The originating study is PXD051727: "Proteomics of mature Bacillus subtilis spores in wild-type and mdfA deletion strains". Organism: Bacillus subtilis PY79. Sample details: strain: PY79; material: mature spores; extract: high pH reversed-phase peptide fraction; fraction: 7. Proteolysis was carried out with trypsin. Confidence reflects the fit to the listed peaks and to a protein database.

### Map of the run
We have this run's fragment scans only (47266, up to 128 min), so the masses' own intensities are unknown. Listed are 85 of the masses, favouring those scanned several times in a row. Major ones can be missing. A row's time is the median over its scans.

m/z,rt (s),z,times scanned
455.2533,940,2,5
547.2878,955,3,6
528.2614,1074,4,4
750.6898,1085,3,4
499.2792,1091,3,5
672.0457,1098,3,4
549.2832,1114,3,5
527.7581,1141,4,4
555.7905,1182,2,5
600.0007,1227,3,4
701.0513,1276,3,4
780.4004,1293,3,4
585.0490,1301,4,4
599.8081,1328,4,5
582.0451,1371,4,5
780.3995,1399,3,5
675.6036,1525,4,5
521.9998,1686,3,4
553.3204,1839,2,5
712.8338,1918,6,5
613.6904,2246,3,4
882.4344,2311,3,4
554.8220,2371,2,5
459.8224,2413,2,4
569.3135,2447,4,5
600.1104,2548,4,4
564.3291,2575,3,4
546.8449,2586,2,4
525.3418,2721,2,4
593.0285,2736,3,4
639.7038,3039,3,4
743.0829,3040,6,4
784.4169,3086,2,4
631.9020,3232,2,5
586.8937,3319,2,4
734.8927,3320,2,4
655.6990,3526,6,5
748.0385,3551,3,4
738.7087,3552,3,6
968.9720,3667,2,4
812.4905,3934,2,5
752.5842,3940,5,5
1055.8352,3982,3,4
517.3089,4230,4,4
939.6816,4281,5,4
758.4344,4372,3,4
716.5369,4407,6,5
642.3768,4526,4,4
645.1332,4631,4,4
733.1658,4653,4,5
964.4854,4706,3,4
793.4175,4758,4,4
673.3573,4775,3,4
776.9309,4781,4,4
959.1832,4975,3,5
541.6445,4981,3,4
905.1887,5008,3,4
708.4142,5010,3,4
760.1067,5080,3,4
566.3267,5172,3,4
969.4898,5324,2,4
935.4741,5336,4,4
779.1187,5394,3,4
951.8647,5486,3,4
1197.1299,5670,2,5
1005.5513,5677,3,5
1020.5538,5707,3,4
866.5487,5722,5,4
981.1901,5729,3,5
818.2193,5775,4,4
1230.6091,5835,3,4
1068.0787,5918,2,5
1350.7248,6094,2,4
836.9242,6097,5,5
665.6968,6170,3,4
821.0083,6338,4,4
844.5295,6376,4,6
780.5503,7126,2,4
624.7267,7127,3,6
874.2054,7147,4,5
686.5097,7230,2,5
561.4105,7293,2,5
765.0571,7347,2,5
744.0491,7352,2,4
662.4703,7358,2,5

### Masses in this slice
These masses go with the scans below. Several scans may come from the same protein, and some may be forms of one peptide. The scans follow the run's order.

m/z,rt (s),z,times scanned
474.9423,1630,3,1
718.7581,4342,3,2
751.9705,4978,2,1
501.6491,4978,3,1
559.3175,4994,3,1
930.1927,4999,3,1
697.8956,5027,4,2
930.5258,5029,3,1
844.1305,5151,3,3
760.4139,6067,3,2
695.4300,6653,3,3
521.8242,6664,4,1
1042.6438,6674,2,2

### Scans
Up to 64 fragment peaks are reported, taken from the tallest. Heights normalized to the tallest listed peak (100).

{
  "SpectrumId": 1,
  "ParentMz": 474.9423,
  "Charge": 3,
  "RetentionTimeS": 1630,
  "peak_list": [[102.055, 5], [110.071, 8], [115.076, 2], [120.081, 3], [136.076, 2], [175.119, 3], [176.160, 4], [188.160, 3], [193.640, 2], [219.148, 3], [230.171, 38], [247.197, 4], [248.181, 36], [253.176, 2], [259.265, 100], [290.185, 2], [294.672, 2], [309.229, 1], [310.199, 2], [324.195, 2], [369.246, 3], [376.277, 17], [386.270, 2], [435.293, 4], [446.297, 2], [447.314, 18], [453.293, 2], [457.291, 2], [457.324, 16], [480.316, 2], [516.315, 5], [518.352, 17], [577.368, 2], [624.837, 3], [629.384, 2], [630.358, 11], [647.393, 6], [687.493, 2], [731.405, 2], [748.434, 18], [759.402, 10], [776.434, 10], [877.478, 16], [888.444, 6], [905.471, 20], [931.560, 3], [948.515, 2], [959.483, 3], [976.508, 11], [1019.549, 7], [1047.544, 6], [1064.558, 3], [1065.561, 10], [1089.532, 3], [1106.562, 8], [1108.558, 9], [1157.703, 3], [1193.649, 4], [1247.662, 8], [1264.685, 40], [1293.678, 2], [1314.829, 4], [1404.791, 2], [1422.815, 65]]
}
Call: (tmt)-RFNEEAAK(tmt) (confidence 99%)
Protein: Thiol peroxidase (tpx, P80864)
Interpreted peaks: 376.277 y1 | 447.314 y2 | 518.352 y3 | 386.270 b1 | 193.640 b1++ | 324.195 b3++ | 776.434 b4 | 905.471 b5 | 976.508 b6 | 1047.544 b7 | 629.384 y4-H2O | 1019.549 y7-H2O | 516.315 b2-NH3 | 630.358 b3-NH3 | 759.402 b4-NH3 | 888.444 b5-NH3 | 959.483 b6-NH3 | 748.434 a4 | 877.478 a5 | 948.515 a6 | 1422.815 precursor | 102.055 Imm-E | 120.081 Imm-F | 230.171 cleaved tag

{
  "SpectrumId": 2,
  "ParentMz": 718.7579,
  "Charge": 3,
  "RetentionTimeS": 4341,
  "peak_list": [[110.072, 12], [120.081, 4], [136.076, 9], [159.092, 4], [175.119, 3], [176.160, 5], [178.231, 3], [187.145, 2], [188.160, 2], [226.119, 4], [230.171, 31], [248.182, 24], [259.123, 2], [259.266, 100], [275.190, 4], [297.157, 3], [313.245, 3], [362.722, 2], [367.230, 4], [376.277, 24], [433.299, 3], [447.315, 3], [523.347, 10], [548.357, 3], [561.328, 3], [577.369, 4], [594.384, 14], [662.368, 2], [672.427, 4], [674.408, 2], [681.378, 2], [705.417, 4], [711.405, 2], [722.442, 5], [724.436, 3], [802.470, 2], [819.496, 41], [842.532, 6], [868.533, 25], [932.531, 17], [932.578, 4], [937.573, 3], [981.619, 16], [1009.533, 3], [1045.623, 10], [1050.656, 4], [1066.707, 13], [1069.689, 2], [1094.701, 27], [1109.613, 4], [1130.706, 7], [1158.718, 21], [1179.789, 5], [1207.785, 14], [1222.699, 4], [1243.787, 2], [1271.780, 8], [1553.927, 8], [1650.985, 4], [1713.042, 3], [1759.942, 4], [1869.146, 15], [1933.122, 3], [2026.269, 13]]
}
Call: (tmt)-M(ox)M(ox)K(tmt)DLLLPQAFK(tmt) (confidence 99%)
Protein: Arginine transport system permease protein ArtQ (artQ, P54536)
Interpreted peaks: 376.277 y1 | 523.347 y2 | 594.384 y3 | 722.442 y4 | 819.496 y5 | 932.578 y6 | 1109.613 b5 | 1222.699 b6 | 705.417 y4-NH3 | 802.470 y5-NH3 | 932.531 b4-CH4SO | 1045.623 b5-CH4SO | 1271.780 b7-CH4SO | 120.081 Imm-F | 230.171 cleaved tag

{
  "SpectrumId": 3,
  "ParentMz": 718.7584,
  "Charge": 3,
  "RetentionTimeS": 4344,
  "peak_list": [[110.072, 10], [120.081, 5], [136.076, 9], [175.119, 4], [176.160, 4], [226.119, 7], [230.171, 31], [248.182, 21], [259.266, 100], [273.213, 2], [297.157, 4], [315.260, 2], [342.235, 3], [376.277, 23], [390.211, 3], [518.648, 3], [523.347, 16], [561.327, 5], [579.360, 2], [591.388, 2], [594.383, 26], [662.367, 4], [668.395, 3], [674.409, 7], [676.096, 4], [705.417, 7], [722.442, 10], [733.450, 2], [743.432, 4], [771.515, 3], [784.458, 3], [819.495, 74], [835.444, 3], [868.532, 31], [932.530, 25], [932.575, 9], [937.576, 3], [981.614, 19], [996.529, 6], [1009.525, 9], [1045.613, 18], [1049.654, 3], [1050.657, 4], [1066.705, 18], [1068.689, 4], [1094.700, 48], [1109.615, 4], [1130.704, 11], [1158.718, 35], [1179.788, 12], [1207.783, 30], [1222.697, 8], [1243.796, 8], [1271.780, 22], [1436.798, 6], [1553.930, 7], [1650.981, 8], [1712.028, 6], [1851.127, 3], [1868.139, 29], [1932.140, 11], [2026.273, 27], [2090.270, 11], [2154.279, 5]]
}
The same precursor as scan 2 and at about the same time. Shared peaks include scan 2's b5, b6, y1, y2, y3, y4, y5 and y6.
Call: (tmt)-M(ox)M(ox)K(tmt)DLLLPQAFK(tmt) (confidence 99%)
Protein: Arginine transport system permease protein ArtQ (artQ, P54536)
Interpreted peaks: 376.277 y1 | 523.347 y2 | 594.383 y3 | 722.442 y4 | 819.495 y5 | 932.575 y6 | 996.529 b4 | 1109.615 b5 | 1222.697 b6 | 668.395 b7++ | 705.417 y4-NH3 | 932.530 b4-CH4SO | 1045.613 b5-CH4SO | 1271.780 b7-CH4SO | 2154.279 precursor | 297.157 internal PQA | 120.081 Imm-F | 230.171 cleaved tag

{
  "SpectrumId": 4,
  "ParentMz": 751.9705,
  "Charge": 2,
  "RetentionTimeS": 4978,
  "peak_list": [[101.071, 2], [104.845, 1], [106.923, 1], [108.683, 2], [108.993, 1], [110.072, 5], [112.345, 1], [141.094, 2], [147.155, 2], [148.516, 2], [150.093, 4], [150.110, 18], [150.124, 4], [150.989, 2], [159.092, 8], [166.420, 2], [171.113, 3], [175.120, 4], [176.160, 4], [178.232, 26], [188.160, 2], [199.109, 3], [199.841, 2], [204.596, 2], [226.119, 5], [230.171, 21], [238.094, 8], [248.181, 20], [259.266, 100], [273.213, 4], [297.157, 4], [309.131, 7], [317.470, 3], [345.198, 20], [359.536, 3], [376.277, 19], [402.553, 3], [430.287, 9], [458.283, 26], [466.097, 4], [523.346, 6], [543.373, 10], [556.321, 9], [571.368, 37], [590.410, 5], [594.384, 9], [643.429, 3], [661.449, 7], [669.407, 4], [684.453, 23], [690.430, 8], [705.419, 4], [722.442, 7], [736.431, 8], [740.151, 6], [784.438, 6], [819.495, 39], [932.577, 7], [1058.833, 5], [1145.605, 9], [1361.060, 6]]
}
Relative to scan 2, the neutral mass is about 651.33 Da lighter. The peaks in common include that scan's y1, y2, y3, y4, y5 and y6. Shifted by that mass: scan 2's b5 to 458.283 (b2 here), b6 to 571.368 (b3 here).
Call: (tmt)-DLLLPQAFK(tmt) (confidence 99%)
Protein: Arginine transport system permease protein ArtQ (artQ, P54536)
Interpreted peaks: 376.277 y1 | 523.346 y2 | 594.384 y3 | 722.442 y4 | 819.495 y5 | 932.577 y6 | 345.198 b1 | 458.283 b2 | 571.368 b3 | 684.453 b4 | 705.419 y4-NH3 | 430.287 a2 | 543.373 a3 | 297.157 internal PQA | 101.071 Imm-Q | 230.171 cleaved tag

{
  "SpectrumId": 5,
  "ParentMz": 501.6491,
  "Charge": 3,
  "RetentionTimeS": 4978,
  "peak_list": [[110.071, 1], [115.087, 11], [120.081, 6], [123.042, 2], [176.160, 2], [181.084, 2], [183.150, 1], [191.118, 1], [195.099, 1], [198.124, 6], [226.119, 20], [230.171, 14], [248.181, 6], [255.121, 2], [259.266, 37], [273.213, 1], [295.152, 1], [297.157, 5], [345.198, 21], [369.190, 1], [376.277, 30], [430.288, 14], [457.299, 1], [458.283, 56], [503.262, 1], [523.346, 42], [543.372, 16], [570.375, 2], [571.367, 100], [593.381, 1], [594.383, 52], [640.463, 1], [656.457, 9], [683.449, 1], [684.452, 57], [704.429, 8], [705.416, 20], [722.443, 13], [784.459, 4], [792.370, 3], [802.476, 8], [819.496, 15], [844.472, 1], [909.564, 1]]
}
The same neutral mass as scan 4, at another charge and at about the same time. The peaks in common include that scan's b2, b3, b4, y1, y2, y3, y4 and y5.
Call: (tmt)-DLLLPQAFK(tmt) (confidence 99%)
Protein: Arginine transport system permease protein ArtQ (artQ, P54536)
Interpreted peaks: 376.277 y1 | 523.346 y2 | 594.383 y3 | 722.443 y4 | 819.496 y5 | 345.198 b1 | 458.283 b2 | 571.367 b3 | 684.452 b4 | 909.564 b6 | 704.429 y4-H2O | 705.416 y4-NH3 | 802.476 y5-NH3 | 430.288 a2 | 543.372 a3 | 656.457 a4 | 198.124 internal PQ-CO | 226.119 internal PQ | 297.157 internal PQA | 120.081 Imm-F | 230.171 cleaved tag

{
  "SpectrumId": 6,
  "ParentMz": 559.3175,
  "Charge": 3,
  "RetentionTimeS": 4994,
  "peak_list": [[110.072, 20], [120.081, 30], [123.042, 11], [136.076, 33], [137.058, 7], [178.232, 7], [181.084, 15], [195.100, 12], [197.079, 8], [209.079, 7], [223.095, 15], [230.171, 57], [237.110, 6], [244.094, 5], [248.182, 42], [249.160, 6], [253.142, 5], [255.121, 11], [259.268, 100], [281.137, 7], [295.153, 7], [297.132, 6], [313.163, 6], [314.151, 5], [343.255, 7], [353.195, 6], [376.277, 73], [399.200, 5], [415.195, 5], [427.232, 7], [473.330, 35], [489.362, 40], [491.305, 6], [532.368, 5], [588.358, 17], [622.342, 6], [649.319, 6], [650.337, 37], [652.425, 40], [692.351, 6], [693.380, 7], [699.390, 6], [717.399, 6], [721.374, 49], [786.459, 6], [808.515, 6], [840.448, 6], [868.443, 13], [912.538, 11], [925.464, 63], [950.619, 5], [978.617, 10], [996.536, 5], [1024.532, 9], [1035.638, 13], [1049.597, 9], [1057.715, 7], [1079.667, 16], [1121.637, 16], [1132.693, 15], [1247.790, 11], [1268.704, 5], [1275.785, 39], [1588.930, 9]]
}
Call: (tmt)-SFGEAFGVYIK(tmt) (confidence 99%)
Protein: Thiol peroxidase (tpx, P80864)
Interpreted peaks: 376.277 y1 | 489.362 y2 | 652.425 y3 | 808.515 y5 | 650.337 b4 | 721.374 b5 | 868.443 b6 | 925.464 b7 | 1024.532 b8 | 622.342 a4 | 693.380 a5 | 840.448 a6 | 996.536 a8 | 120.081 Imm-F | 136.076 Imm-Y | 230.171 cleaved tag

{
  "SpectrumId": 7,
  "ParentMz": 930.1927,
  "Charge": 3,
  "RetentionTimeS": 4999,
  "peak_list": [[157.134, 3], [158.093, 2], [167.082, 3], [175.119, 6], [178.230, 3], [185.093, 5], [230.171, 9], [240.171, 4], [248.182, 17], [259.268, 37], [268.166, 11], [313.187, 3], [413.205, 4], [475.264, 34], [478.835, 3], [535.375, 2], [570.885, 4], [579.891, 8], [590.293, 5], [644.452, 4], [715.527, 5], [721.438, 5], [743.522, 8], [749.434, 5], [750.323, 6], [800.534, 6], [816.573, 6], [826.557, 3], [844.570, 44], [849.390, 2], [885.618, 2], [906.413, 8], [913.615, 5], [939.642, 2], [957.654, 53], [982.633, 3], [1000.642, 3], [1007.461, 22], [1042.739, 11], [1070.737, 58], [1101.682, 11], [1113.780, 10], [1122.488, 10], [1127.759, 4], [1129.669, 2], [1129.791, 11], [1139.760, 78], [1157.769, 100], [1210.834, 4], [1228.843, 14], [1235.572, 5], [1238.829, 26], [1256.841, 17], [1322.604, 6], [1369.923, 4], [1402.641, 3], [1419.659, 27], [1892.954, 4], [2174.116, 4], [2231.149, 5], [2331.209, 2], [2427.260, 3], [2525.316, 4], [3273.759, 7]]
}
Call: (tmt)-GK(tmt)VTIISVIPSIDTGVC(cam)DAQTR (confidence 99%)
Protein: Thiol peroxidase (tpx, P80864)
Interpreted peaks: 175.119 y1 | 475.264 y4 | 590.293 y5 | 750.323 y6 | 849.390 y7 | 906.413 y8 | 1007.461 y9 | 1122.488 y10 | 1235.572 y11 | 1322.604 y12 | 1419.659 y13 | 644.452 b2 | 743.522 b3 | 844.570 b4 | 957.654 b5 | 1070.737 b6 | 1157.769 b7 | 1256.841 b8 | 1369.923 b9 | 158.093 y1-NH3 | 1402.641 y13-NH3 | 826.557 b4-H2O | 939.642 b5-H2O | 1139.760 b7-H2O | 1238.829 b8-H2O | 715.527 a3 | 816.573 a4 | 1042.739 a6 | 1228.843 a8 | 167.082 internal PS-H2O | 185.093 internal PS | 413.205 internal PSID | 230.171 cleaved tag

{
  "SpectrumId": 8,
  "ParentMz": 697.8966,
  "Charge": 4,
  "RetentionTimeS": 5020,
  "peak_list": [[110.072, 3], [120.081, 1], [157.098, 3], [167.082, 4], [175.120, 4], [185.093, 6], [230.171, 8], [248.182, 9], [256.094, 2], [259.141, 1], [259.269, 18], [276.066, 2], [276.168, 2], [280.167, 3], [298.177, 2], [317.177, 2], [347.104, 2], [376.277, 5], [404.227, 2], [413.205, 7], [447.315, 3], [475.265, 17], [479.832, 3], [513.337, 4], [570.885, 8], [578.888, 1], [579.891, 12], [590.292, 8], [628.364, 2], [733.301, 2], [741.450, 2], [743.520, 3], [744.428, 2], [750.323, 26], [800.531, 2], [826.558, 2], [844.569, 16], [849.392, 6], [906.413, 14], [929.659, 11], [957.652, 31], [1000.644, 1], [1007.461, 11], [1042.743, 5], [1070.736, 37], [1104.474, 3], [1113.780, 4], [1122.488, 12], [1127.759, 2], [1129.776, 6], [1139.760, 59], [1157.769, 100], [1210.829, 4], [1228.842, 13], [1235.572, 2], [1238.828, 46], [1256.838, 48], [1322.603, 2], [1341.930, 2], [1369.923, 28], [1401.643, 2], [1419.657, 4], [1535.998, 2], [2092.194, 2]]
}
Same neutral mass as scan 7, at another charge and at about the same time. Recurring here: that scan's y6, y7, y8, y9, y10, y11, y12 and y13.
Call: (tmt)-GK(tmt)VTIISVIPSIDTGVC(cam)DAQTR (confidence 99%)
Protein: Thiol peroxidase (tpx, P80864)
Interpreted peaks: 175.120 y1 | 276.168 y2 | 404.227 y3 | 475.265 y4 | 590.292 y5 | 750.323 y6 | 849.392 y7 | 906.413 y8 | 1007.461 y9 | 1122.488 y10 | 1235.572 y11 | 1322.603 y12 | 1419.657 y13 | 743.520 b3 | 844.569 b4 | 957.652 b5 | 1070.736 b6 | 1157.769 b7 | 1256.838 b8 | 1369.923 b9 | 259.141 y2-NH3 | 733.301 y6-NH3 | 1104.474 y10-H2O | 1401.643 y13-H2O | 826.558 b4-H2O | 1139.760 b7-H2O | 1238.828 b8-H2O | 1535.998 b11-H2O | 929.659 a5 | 1042.743 a6 | 1129.776 a7 | 1228.842 a8 | 1341.930 a9 | 157.098 internal GV | 167.082 internal PS-H2O | 185.093 internal PS | 276.066 internal C(cam)D | 280.167 internal IPS-H2O | 298.177 internal IPS | 347.104 internal C(cam)DA | 413.205 internal PSID | 230.171 cleaved tag

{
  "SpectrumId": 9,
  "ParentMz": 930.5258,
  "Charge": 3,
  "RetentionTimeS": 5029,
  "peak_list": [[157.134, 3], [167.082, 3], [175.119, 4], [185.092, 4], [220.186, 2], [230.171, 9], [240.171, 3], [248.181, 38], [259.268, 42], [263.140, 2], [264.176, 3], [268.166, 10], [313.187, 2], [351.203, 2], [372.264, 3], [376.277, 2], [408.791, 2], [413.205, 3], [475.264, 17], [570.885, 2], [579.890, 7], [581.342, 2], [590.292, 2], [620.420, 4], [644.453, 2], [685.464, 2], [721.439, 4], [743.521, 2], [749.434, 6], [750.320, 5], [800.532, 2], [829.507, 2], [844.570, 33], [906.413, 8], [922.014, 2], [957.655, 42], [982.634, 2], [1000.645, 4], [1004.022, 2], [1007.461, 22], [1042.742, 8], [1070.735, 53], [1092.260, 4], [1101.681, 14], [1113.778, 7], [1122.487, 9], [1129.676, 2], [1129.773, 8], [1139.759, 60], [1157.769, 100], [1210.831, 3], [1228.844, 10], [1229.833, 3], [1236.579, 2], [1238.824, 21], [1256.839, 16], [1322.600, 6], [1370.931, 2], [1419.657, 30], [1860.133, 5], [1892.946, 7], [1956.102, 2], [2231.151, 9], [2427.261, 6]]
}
Call: (tmt)-GK(tmt)VTIISVIPSIDTGVC(cam)DAQTR picked at isotope +1 (confidence 99%)
Protein: Thiol peroxidase (tpx, P80864)
Interpreted peaks: 175.119 y1 | 475.264 y4 | 590.292 y5 | 750.320 y6 | 906.413 y8 | 1007.461 y9 | 1122.487 y10 | 1322.600 y12 | 1419.657 y13 | 644.453 b2 | 743.521 b3 | 372.264 b3++ | 844.570 b4 | 957.655 b5 | 1070.735 b6 | 1157.769 b7 | 1256.839 b8 | 685.464 b9++ | 1139.759 b7-H2O | 1238.824 b8-H2O | 1042.742 a6 | 1129.773 a7 | 1228.844 a8 | 167.082 internal PS-H2O | 185.092 internal PS | 413.205 internal PSID | 230.171 cleaved tag

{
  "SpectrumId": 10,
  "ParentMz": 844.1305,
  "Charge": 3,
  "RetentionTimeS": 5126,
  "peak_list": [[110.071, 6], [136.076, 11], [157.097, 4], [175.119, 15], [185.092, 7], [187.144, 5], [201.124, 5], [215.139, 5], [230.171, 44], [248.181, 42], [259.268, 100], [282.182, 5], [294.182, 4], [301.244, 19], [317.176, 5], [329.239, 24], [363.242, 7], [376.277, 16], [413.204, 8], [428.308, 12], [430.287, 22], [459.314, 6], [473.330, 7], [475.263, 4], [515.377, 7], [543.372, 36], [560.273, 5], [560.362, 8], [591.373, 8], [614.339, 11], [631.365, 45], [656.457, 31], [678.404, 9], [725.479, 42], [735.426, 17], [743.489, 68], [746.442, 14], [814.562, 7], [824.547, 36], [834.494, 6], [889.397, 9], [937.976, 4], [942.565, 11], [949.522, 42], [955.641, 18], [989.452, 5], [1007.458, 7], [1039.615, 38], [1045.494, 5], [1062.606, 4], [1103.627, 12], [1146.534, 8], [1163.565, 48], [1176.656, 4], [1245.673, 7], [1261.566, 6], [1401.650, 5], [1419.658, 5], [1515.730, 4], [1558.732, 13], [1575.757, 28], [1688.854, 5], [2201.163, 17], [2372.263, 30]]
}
Call: (tmt)-VTIISVIPSIDTGVC(cam)DAQTRR (confidence 99%)
Protein: Thiol peroxidase (tpx, P80864)
Interpreted peaks: 175.119 y1 | 631.365 y5 | 1163.565 y10 | 1575.757 y14 | 1688.854 y15 | 937.976 y17++ | 329.239 b1 | 430.287 b2 | 543.372 b3 | 656.457 b4 | 743.489 b5 | 955.641 b7 | 614.339 y5-NH3 | 889.397 y7-NH3 | 1045.494 y9-NH3 | 1146.534 y10-NH3 | 1261.566 y11-NH3 | 1558.732 y14-NH3 | 725.479 b5-H2O | 824.547 b6-H2O | 301.244 a1 | 515.377 a3 | 157.097 internal GV | 185.092 internal PS | 187.144 internal TI-CO | 201.124 internal IS | 215.139 internal TI | 413.204 internal PSID | 230.171 cleaved tag

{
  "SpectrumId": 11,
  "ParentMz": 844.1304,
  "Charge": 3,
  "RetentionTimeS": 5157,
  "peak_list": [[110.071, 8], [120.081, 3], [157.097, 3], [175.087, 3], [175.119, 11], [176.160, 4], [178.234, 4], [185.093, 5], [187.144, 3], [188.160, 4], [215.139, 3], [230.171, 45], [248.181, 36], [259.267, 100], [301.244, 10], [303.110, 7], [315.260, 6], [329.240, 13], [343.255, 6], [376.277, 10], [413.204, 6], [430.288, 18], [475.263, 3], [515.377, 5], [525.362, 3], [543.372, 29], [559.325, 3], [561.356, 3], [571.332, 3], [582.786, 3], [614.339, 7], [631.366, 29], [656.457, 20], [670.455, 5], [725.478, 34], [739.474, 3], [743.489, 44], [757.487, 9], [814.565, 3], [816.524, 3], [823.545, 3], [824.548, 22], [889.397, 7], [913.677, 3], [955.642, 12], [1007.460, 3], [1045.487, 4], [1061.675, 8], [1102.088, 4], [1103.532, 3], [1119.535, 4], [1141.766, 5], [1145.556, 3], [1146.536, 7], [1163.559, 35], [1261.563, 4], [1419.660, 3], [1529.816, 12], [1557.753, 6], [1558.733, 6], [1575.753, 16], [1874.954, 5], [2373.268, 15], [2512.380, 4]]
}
The same precursor as scan 10. Shared peaks include scan 10's b3, b4, b5, b7, y1, y5, y10 and y14.
Call: (tmt)-VTIISVIPSIDTGVC(cam)DAQTRR (confidence 90%)
Protein: Thiol peroxidase (tpx, P80864)
Interpreted peaks: 175.119 y1 | 631.366 y5 | 1163.559 y10 | 1575.753 y14 | 1874.954 y17 | 329.240 b1 | 430.288 b2 | 543.372 b3 | 656.457 b4 | 743.489 b5 | 955.642 b7 | 614.339 y5-NH3 | 889.397 y7-NH3 | 1045.487 y9-NH3 | 1145.556 y10-H2O | 1146.536 y10-NH3 | 1261.563 y11-NH3 | 1557.753 y14-H2O | 1558.733 y14-NH3 | 525.362 b3-H2O | 725.478 b5-H2O | 824.548 b6-H2O | 301.244 a1 | 515.377 a3 | 157.097 internal GV | 185.093 internal PS | 187.144 internal TI-CO | 215.139 internal TI | 413.204 internal PSID | 230.171 cleaved tag

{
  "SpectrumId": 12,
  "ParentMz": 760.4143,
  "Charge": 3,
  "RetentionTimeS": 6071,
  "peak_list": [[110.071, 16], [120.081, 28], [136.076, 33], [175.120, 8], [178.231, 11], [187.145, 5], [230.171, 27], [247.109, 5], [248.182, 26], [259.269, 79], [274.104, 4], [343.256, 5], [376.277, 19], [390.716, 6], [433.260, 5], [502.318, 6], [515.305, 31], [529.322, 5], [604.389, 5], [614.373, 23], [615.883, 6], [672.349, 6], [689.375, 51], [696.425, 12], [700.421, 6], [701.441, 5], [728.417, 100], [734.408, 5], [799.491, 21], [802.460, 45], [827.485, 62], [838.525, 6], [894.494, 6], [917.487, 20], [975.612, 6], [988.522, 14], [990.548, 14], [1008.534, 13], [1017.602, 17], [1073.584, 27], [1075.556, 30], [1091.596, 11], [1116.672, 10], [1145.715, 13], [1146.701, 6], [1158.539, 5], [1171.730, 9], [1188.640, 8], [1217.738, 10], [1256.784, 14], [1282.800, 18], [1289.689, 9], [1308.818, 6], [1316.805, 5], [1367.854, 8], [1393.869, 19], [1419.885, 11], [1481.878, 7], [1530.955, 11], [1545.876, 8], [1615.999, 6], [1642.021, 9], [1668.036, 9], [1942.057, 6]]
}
Call: (tmt)-LGDVNVYTISADLPFAQAR (confidence 99%)
Protein: Thiol peroxidase (tpx, P80864)
Interpreted peaks: 175.120 y1 | 689.375 y6 | 802.460 y7 | 917.487 y8 | 988.522 y9 | 1075.556 y10 | 1188.640 y11 | 1289.689 y12 | 343.256 b1 | 515.305 b3 | 614.373 b4 | 728.417 b5 | 827.485 b6 | 990.548 b7 | 1091.596 b8 | 672.349 y6-NH3 | 1073.584 b8-H2O | 700.421 a5 | 799.491 a6 | 274.104 internal SAD | 120.081 Imm-F | 136.076 Imm-Y | 230.171 cleaved tag

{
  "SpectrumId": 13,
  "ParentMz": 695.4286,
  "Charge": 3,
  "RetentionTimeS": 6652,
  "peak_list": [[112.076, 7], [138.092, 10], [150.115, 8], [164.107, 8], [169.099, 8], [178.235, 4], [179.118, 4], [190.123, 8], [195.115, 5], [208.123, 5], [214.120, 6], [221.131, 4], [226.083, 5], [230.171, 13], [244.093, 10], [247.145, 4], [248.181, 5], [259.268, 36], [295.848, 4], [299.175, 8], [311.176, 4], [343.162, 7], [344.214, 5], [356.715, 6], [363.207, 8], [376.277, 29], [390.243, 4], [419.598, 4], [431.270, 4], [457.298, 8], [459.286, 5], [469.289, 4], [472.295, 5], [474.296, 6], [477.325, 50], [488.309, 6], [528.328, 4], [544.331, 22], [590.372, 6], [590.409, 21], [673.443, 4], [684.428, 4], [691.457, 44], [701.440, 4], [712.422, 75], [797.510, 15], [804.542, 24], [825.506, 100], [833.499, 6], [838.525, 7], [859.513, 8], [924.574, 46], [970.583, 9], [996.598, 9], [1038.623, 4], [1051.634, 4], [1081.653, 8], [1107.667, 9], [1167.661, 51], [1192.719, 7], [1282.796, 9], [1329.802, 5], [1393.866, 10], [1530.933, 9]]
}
Call: (tmt)-NISPAIVNELITLTK(tmt) (confidence 99%)
Protein: Arginine transport system permease protein ArtQ (artQ, P54536)
Interpreted peaks: 376.277 y1 | 477.325 y2 | 590.409 y3 | 691.457 y4 | 804.542 y5 | 344.214 b1 | 457.298 b2 | 544.331 b3 | 712.422 b5 | 825.506 b6 | 924.574 b7 | 1038.623 b8 | 1167.661 b9 | 673.443 y4-H2O | 684.428 a5 | 797.510 a6 | 169.099 internal PA | 214.120 internal VN | 226.083 internal NE-H2O | 244.093 internal NE | 343.162 internal VNE | 230.171 cleaved tag

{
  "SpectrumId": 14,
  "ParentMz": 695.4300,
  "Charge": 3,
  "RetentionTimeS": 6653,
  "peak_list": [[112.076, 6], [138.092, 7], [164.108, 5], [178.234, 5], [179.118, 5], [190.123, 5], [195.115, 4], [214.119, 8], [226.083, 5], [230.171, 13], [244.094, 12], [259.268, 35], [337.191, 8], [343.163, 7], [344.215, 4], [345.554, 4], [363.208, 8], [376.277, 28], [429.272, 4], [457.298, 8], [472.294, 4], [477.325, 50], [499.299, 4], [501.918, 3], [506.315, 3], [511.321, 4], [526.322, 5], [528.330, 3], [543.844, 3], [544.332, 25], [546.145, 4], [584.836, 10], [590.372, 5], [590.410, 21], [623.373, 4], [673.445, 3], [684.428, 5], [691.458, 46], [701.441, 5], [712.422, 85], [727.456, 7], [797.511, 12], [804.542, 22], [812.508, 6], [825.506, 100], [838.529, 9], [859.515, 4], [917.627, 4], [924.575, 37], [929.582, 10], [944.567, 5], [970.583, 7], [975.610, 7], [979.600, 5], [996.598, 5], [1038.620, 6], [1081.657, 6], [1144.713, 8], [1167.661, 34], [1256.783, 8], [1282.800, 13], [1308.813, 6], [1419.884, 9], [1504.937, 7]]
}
Same precursor as scan 13 and at about the same time. The peaks in common include scan 13's b7, b8, b9, y1, y2, y3, y4 and y5.
Call: (tmt)-NISPAIVNELITLTK(tmt) (confidence 99%)
Protein: Arginine transport system permease protein ArtQ (artQ, P54536)
Interpreted peaks: 376.277 y1 | 477.325 y2 | 590.410 y3 | 691.458 y4 | 804.542 y5 | 917.627 y6 | 344.215 b1 | 457.298 b2 | 544.332 b3 | 712.422 b5 | 825.506 b6 | 924.575 b7 | 1038.620 b8 | 1167.661 b9 | 673.445 y4-H2O | 526.322 b3-H2O | 623.373 b4-H2O | 684.428 a5 | 797.511 a6 | 214.119 internal VN | 226.083 internal NE-H2O | 244.094 internal NE | 343.163 internal VNE | 429.272 internal ITLT | 230.171 cleaved tag

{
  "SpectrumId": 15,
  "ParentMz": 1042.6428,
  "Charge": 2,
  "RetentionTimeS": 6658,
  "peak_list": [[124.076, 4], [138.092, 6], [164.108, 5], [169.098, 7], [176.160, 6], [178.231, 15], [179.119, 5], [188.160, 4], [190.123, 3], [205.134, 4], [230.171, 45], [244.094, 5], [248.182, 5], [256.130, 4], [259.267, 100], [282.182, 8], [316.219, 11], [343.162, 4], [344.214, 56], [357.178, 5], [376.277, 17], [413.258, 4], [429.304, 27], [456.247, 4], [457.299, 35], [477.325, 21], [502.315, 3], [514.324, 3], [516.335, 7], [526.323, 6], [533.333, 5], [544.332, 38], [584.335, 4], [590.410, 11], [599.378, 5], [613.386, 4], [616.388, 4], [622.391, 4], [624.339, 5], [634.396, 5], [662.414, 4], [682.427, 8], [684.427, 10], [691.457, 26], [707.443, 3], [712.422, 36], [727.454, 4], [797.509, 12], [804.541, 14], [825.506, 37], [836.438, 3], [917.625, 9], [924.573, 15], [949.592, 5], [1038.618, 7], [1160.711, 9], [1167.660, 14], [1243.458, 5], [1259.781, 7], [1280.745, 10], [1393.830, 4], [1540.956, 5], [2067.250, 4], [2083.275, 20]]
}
The same neutral mass as scan 14, in a different charge state and at about the same time. Recurring here: scan 14's b8, b9, y1, y2, y3, y4, y5 and y6.
Call: (tmt)-NISPAIVNELITLTK(tmt) (confidence 99%)
Protein: Arginine transport system permease protein ArtQ (artQ, P54536)
Interpreted peaks: 376.277 y1 | 477.325 y2 | 590.410 y3 | 691.457 y4 | 804.541 y5 | 917.625 y6 | 1160.711 y8 | 1259.781 y9 | 1540.956 y12 | 344.214 b1 | 457.299 b2 | 544.332 b3 | 712.422 b5 | 825.506 b6 | 924.573 b7 | 1038.618 b8 | 1167.660 b9 | 1280.745 b10 | 1393.830 b11 | 526.323 b3-H2O | 316.219 a1 | 429.304 a2 | 516.335 a3 | 684.427 a5 | 797.509 a6 | 169.098 internal PA | 244.094 internal NE | 256.130 internal SPA | 282.182 internal PAI | 343.162 internal VNE | 357.178 internal NEL | 456.247 internal IVNE | 624.339 internal PAIVNE | 230.171 cleaved tag

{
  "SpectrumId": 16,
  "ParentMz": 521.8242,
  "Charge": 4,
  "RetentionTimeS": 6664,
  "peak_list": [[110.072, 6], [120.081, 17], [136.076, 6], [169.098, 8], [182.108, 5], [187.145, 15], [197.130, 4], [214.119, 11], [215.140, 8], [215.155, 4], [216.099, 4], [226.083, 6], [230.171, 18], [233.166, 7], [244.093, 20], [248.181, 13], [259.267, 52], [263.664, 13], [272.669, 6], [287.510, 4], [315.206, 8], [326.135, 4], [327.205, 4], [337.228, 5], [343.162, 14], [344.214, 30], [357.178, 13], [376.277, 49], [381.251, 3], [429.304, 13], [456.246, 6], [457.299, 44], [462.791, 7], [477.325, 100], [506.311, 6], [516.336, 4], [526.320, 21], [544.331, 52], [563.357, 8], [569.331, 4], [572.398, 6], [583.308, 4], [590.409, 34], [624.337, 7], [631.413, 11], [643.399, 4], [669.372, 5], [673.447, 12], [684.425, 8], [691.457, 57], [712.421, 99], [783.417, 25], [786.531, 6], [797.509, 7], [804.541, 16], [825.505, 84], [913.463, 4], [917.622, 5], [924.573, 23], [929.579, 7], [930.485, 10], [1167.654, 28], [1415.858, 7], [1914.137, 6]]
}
Same neutral mass as scan 14, at another charge and at about the same time. Shared peaks include that scan's b7, b9, y1, y2, y3, y4, y5 and y6.
Call: (tmt)-NISPAIVNELITLTK(tmt) (confidence 99%)
Protein: Arginine transport system permease protein ArtQ (artQ, P54536)
Interpreted peaks: 376.277 y1 | 477.325 y2 | 590.409 y3 | 691.457 y4 | 804.541 y5 | 917.622 y6 | 344.214 b1 | 457.299 b2 | 544.331 b3 | 712.421 b5 | 825.505 b6 | 924.573 b7 | 1167.654 b9 | 572.398 y3-H2O | 673.447 y4-H2O | 337.228 y4-H2O++ | 786.531 y5-H2O | 526.320 b3-H2O | 429.304 a2 | 516.336 a3 | 684.425 a5 | 797.509 a6 | 169.098 internal PA | 187.145 internal IT-CO | 197.130 internal IT-H2O | 214.119 internal VN | 215.140 internal IT | 216.099 internal NE-CO | 226.083 internal NE-H2O | 244.093 internal NE | 327.205 internal IVN | 343.162 internal VNE | 357.178 internal NEL | 381.251 internal PAIV | 456.246 internal IVNE | 624.337 internal PAIVNE | 230.171 cleaved tag

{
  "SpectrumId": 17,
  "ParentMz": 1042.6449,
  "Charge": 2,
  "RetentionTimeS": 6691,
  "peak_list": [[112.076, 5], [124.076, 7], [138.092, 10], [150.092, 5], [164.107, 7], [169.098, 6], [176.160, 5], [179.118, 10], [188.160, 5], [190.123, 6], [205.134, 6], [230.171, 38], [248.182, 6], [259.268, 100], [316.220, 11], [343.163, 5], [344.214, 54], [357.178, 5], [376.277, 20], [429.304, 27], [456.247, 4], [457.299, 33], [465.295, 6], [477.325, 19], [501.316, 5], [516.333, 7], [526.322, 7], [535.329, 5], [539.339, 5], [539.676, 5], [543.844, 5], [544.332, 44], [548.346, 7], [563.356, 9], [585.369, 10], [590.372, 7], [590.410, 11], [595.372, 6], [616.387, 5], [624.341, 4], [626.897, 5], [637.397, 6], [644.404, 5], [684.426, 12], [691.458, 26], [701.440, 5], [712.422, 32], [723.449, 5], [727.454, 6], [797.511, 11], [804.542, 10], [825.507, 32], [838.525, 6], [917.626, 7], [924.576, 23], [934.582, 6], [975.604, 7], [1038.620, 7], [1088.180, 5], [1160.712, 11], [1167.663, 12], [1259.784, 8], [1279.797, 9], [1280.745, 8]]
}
Same precursor as scan 15. Recurring here: scan 15's y1, y2, y3, y4, y5, y6, y8 and y9.
Call: (tmt)-NISPAIVNELITLTK(tmt) (confidence 99%)
Protein: Arginine transport system permease protein ArtQ (artQ, P54536)
Interpreted peaks: 376.277 y1 | 477.325 y2 | 590.410 y3 | 691.458 y4 | 804.542 y5 | 917.626 y6 | 1160.712 y8 | 1259.784 y9 | 344.214 b1 | 457.299 b2 | 544.332 b3 | 712.422 b5 | 825.507 b6 | 924.576 b7 | 1038.620 b8 | 1167.663 b9 | 1280.745 b10 | 526.322 b3-H2O | 316.220 a1 | 429.304 a2 | 516.333 a3 | 684.426 a5 | 797.511 a6 | 169.098 internal PA | 343.163 internal VNE | 357.178 internal NEL | 456.247 internal IVNE | 624.341 internal PAIVNE | 230.171 cleaved tag

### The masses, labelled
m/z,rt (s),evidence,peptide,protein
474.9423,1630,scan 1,(tmt)-RFNEEAAK(tmt),tpx
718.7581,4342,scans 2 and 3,(tmt)-M(ox)M(ox)K(tmt)DLLLPQAFK(tmt),artQ
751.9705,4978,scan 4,(tmt)-DLLLPQAFK(tmt),artQ
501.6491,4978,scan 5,(tmt)-DLLLPQAFK(tmt),artQ
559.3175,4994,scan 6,(tmt)-SFGEAFGVYIK(tmt),tpx
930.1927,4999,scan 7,(tmt)-GK(tmt)VTIISVIPSIDTGVC(cam)DAQTR,tpx
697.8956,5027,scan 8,(tmt)-GK(tmt)VTIISVIPSIDTGVC(cam)DAQTR,tpx
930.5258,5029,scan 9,(tmt)-GK(tmt)VTIISVIPSIDTGVC(cam)DAQTR picked at isotope +1,tpx
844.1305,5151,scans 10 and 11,(tmt)-VTIISVIPSIDTGVC(cam)DAQTRR,tpx
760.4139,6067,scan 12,(tmt)-LGDVNVYTISADLPFAQAR,tpx
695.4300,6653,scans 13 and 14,(tmt)-NISPAIVNELITLTK(tmt),artQ
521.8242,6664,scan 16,(tmt)-NISPAIVNELITLTK(tmt),artQ
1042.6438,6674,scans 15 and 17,(tmt)-NISPAIVNELITLTK(tmt),artQ

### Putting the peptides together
- Scans 1, 6, 7, 8, 9, 10, 11 and 12: 5 peptides of Thiol peroxidase (tpx, P80864). These scans cover residues 44-92 and 112-122 of its 167 residues.
- Scans 2, 3, 4, 5, 13, 14, 15, 16 and 17: 3 peptides of Arginine transport system permease protein ArtQ (artQ, P54536). These scans cover residues 133-159 of its 219 residues.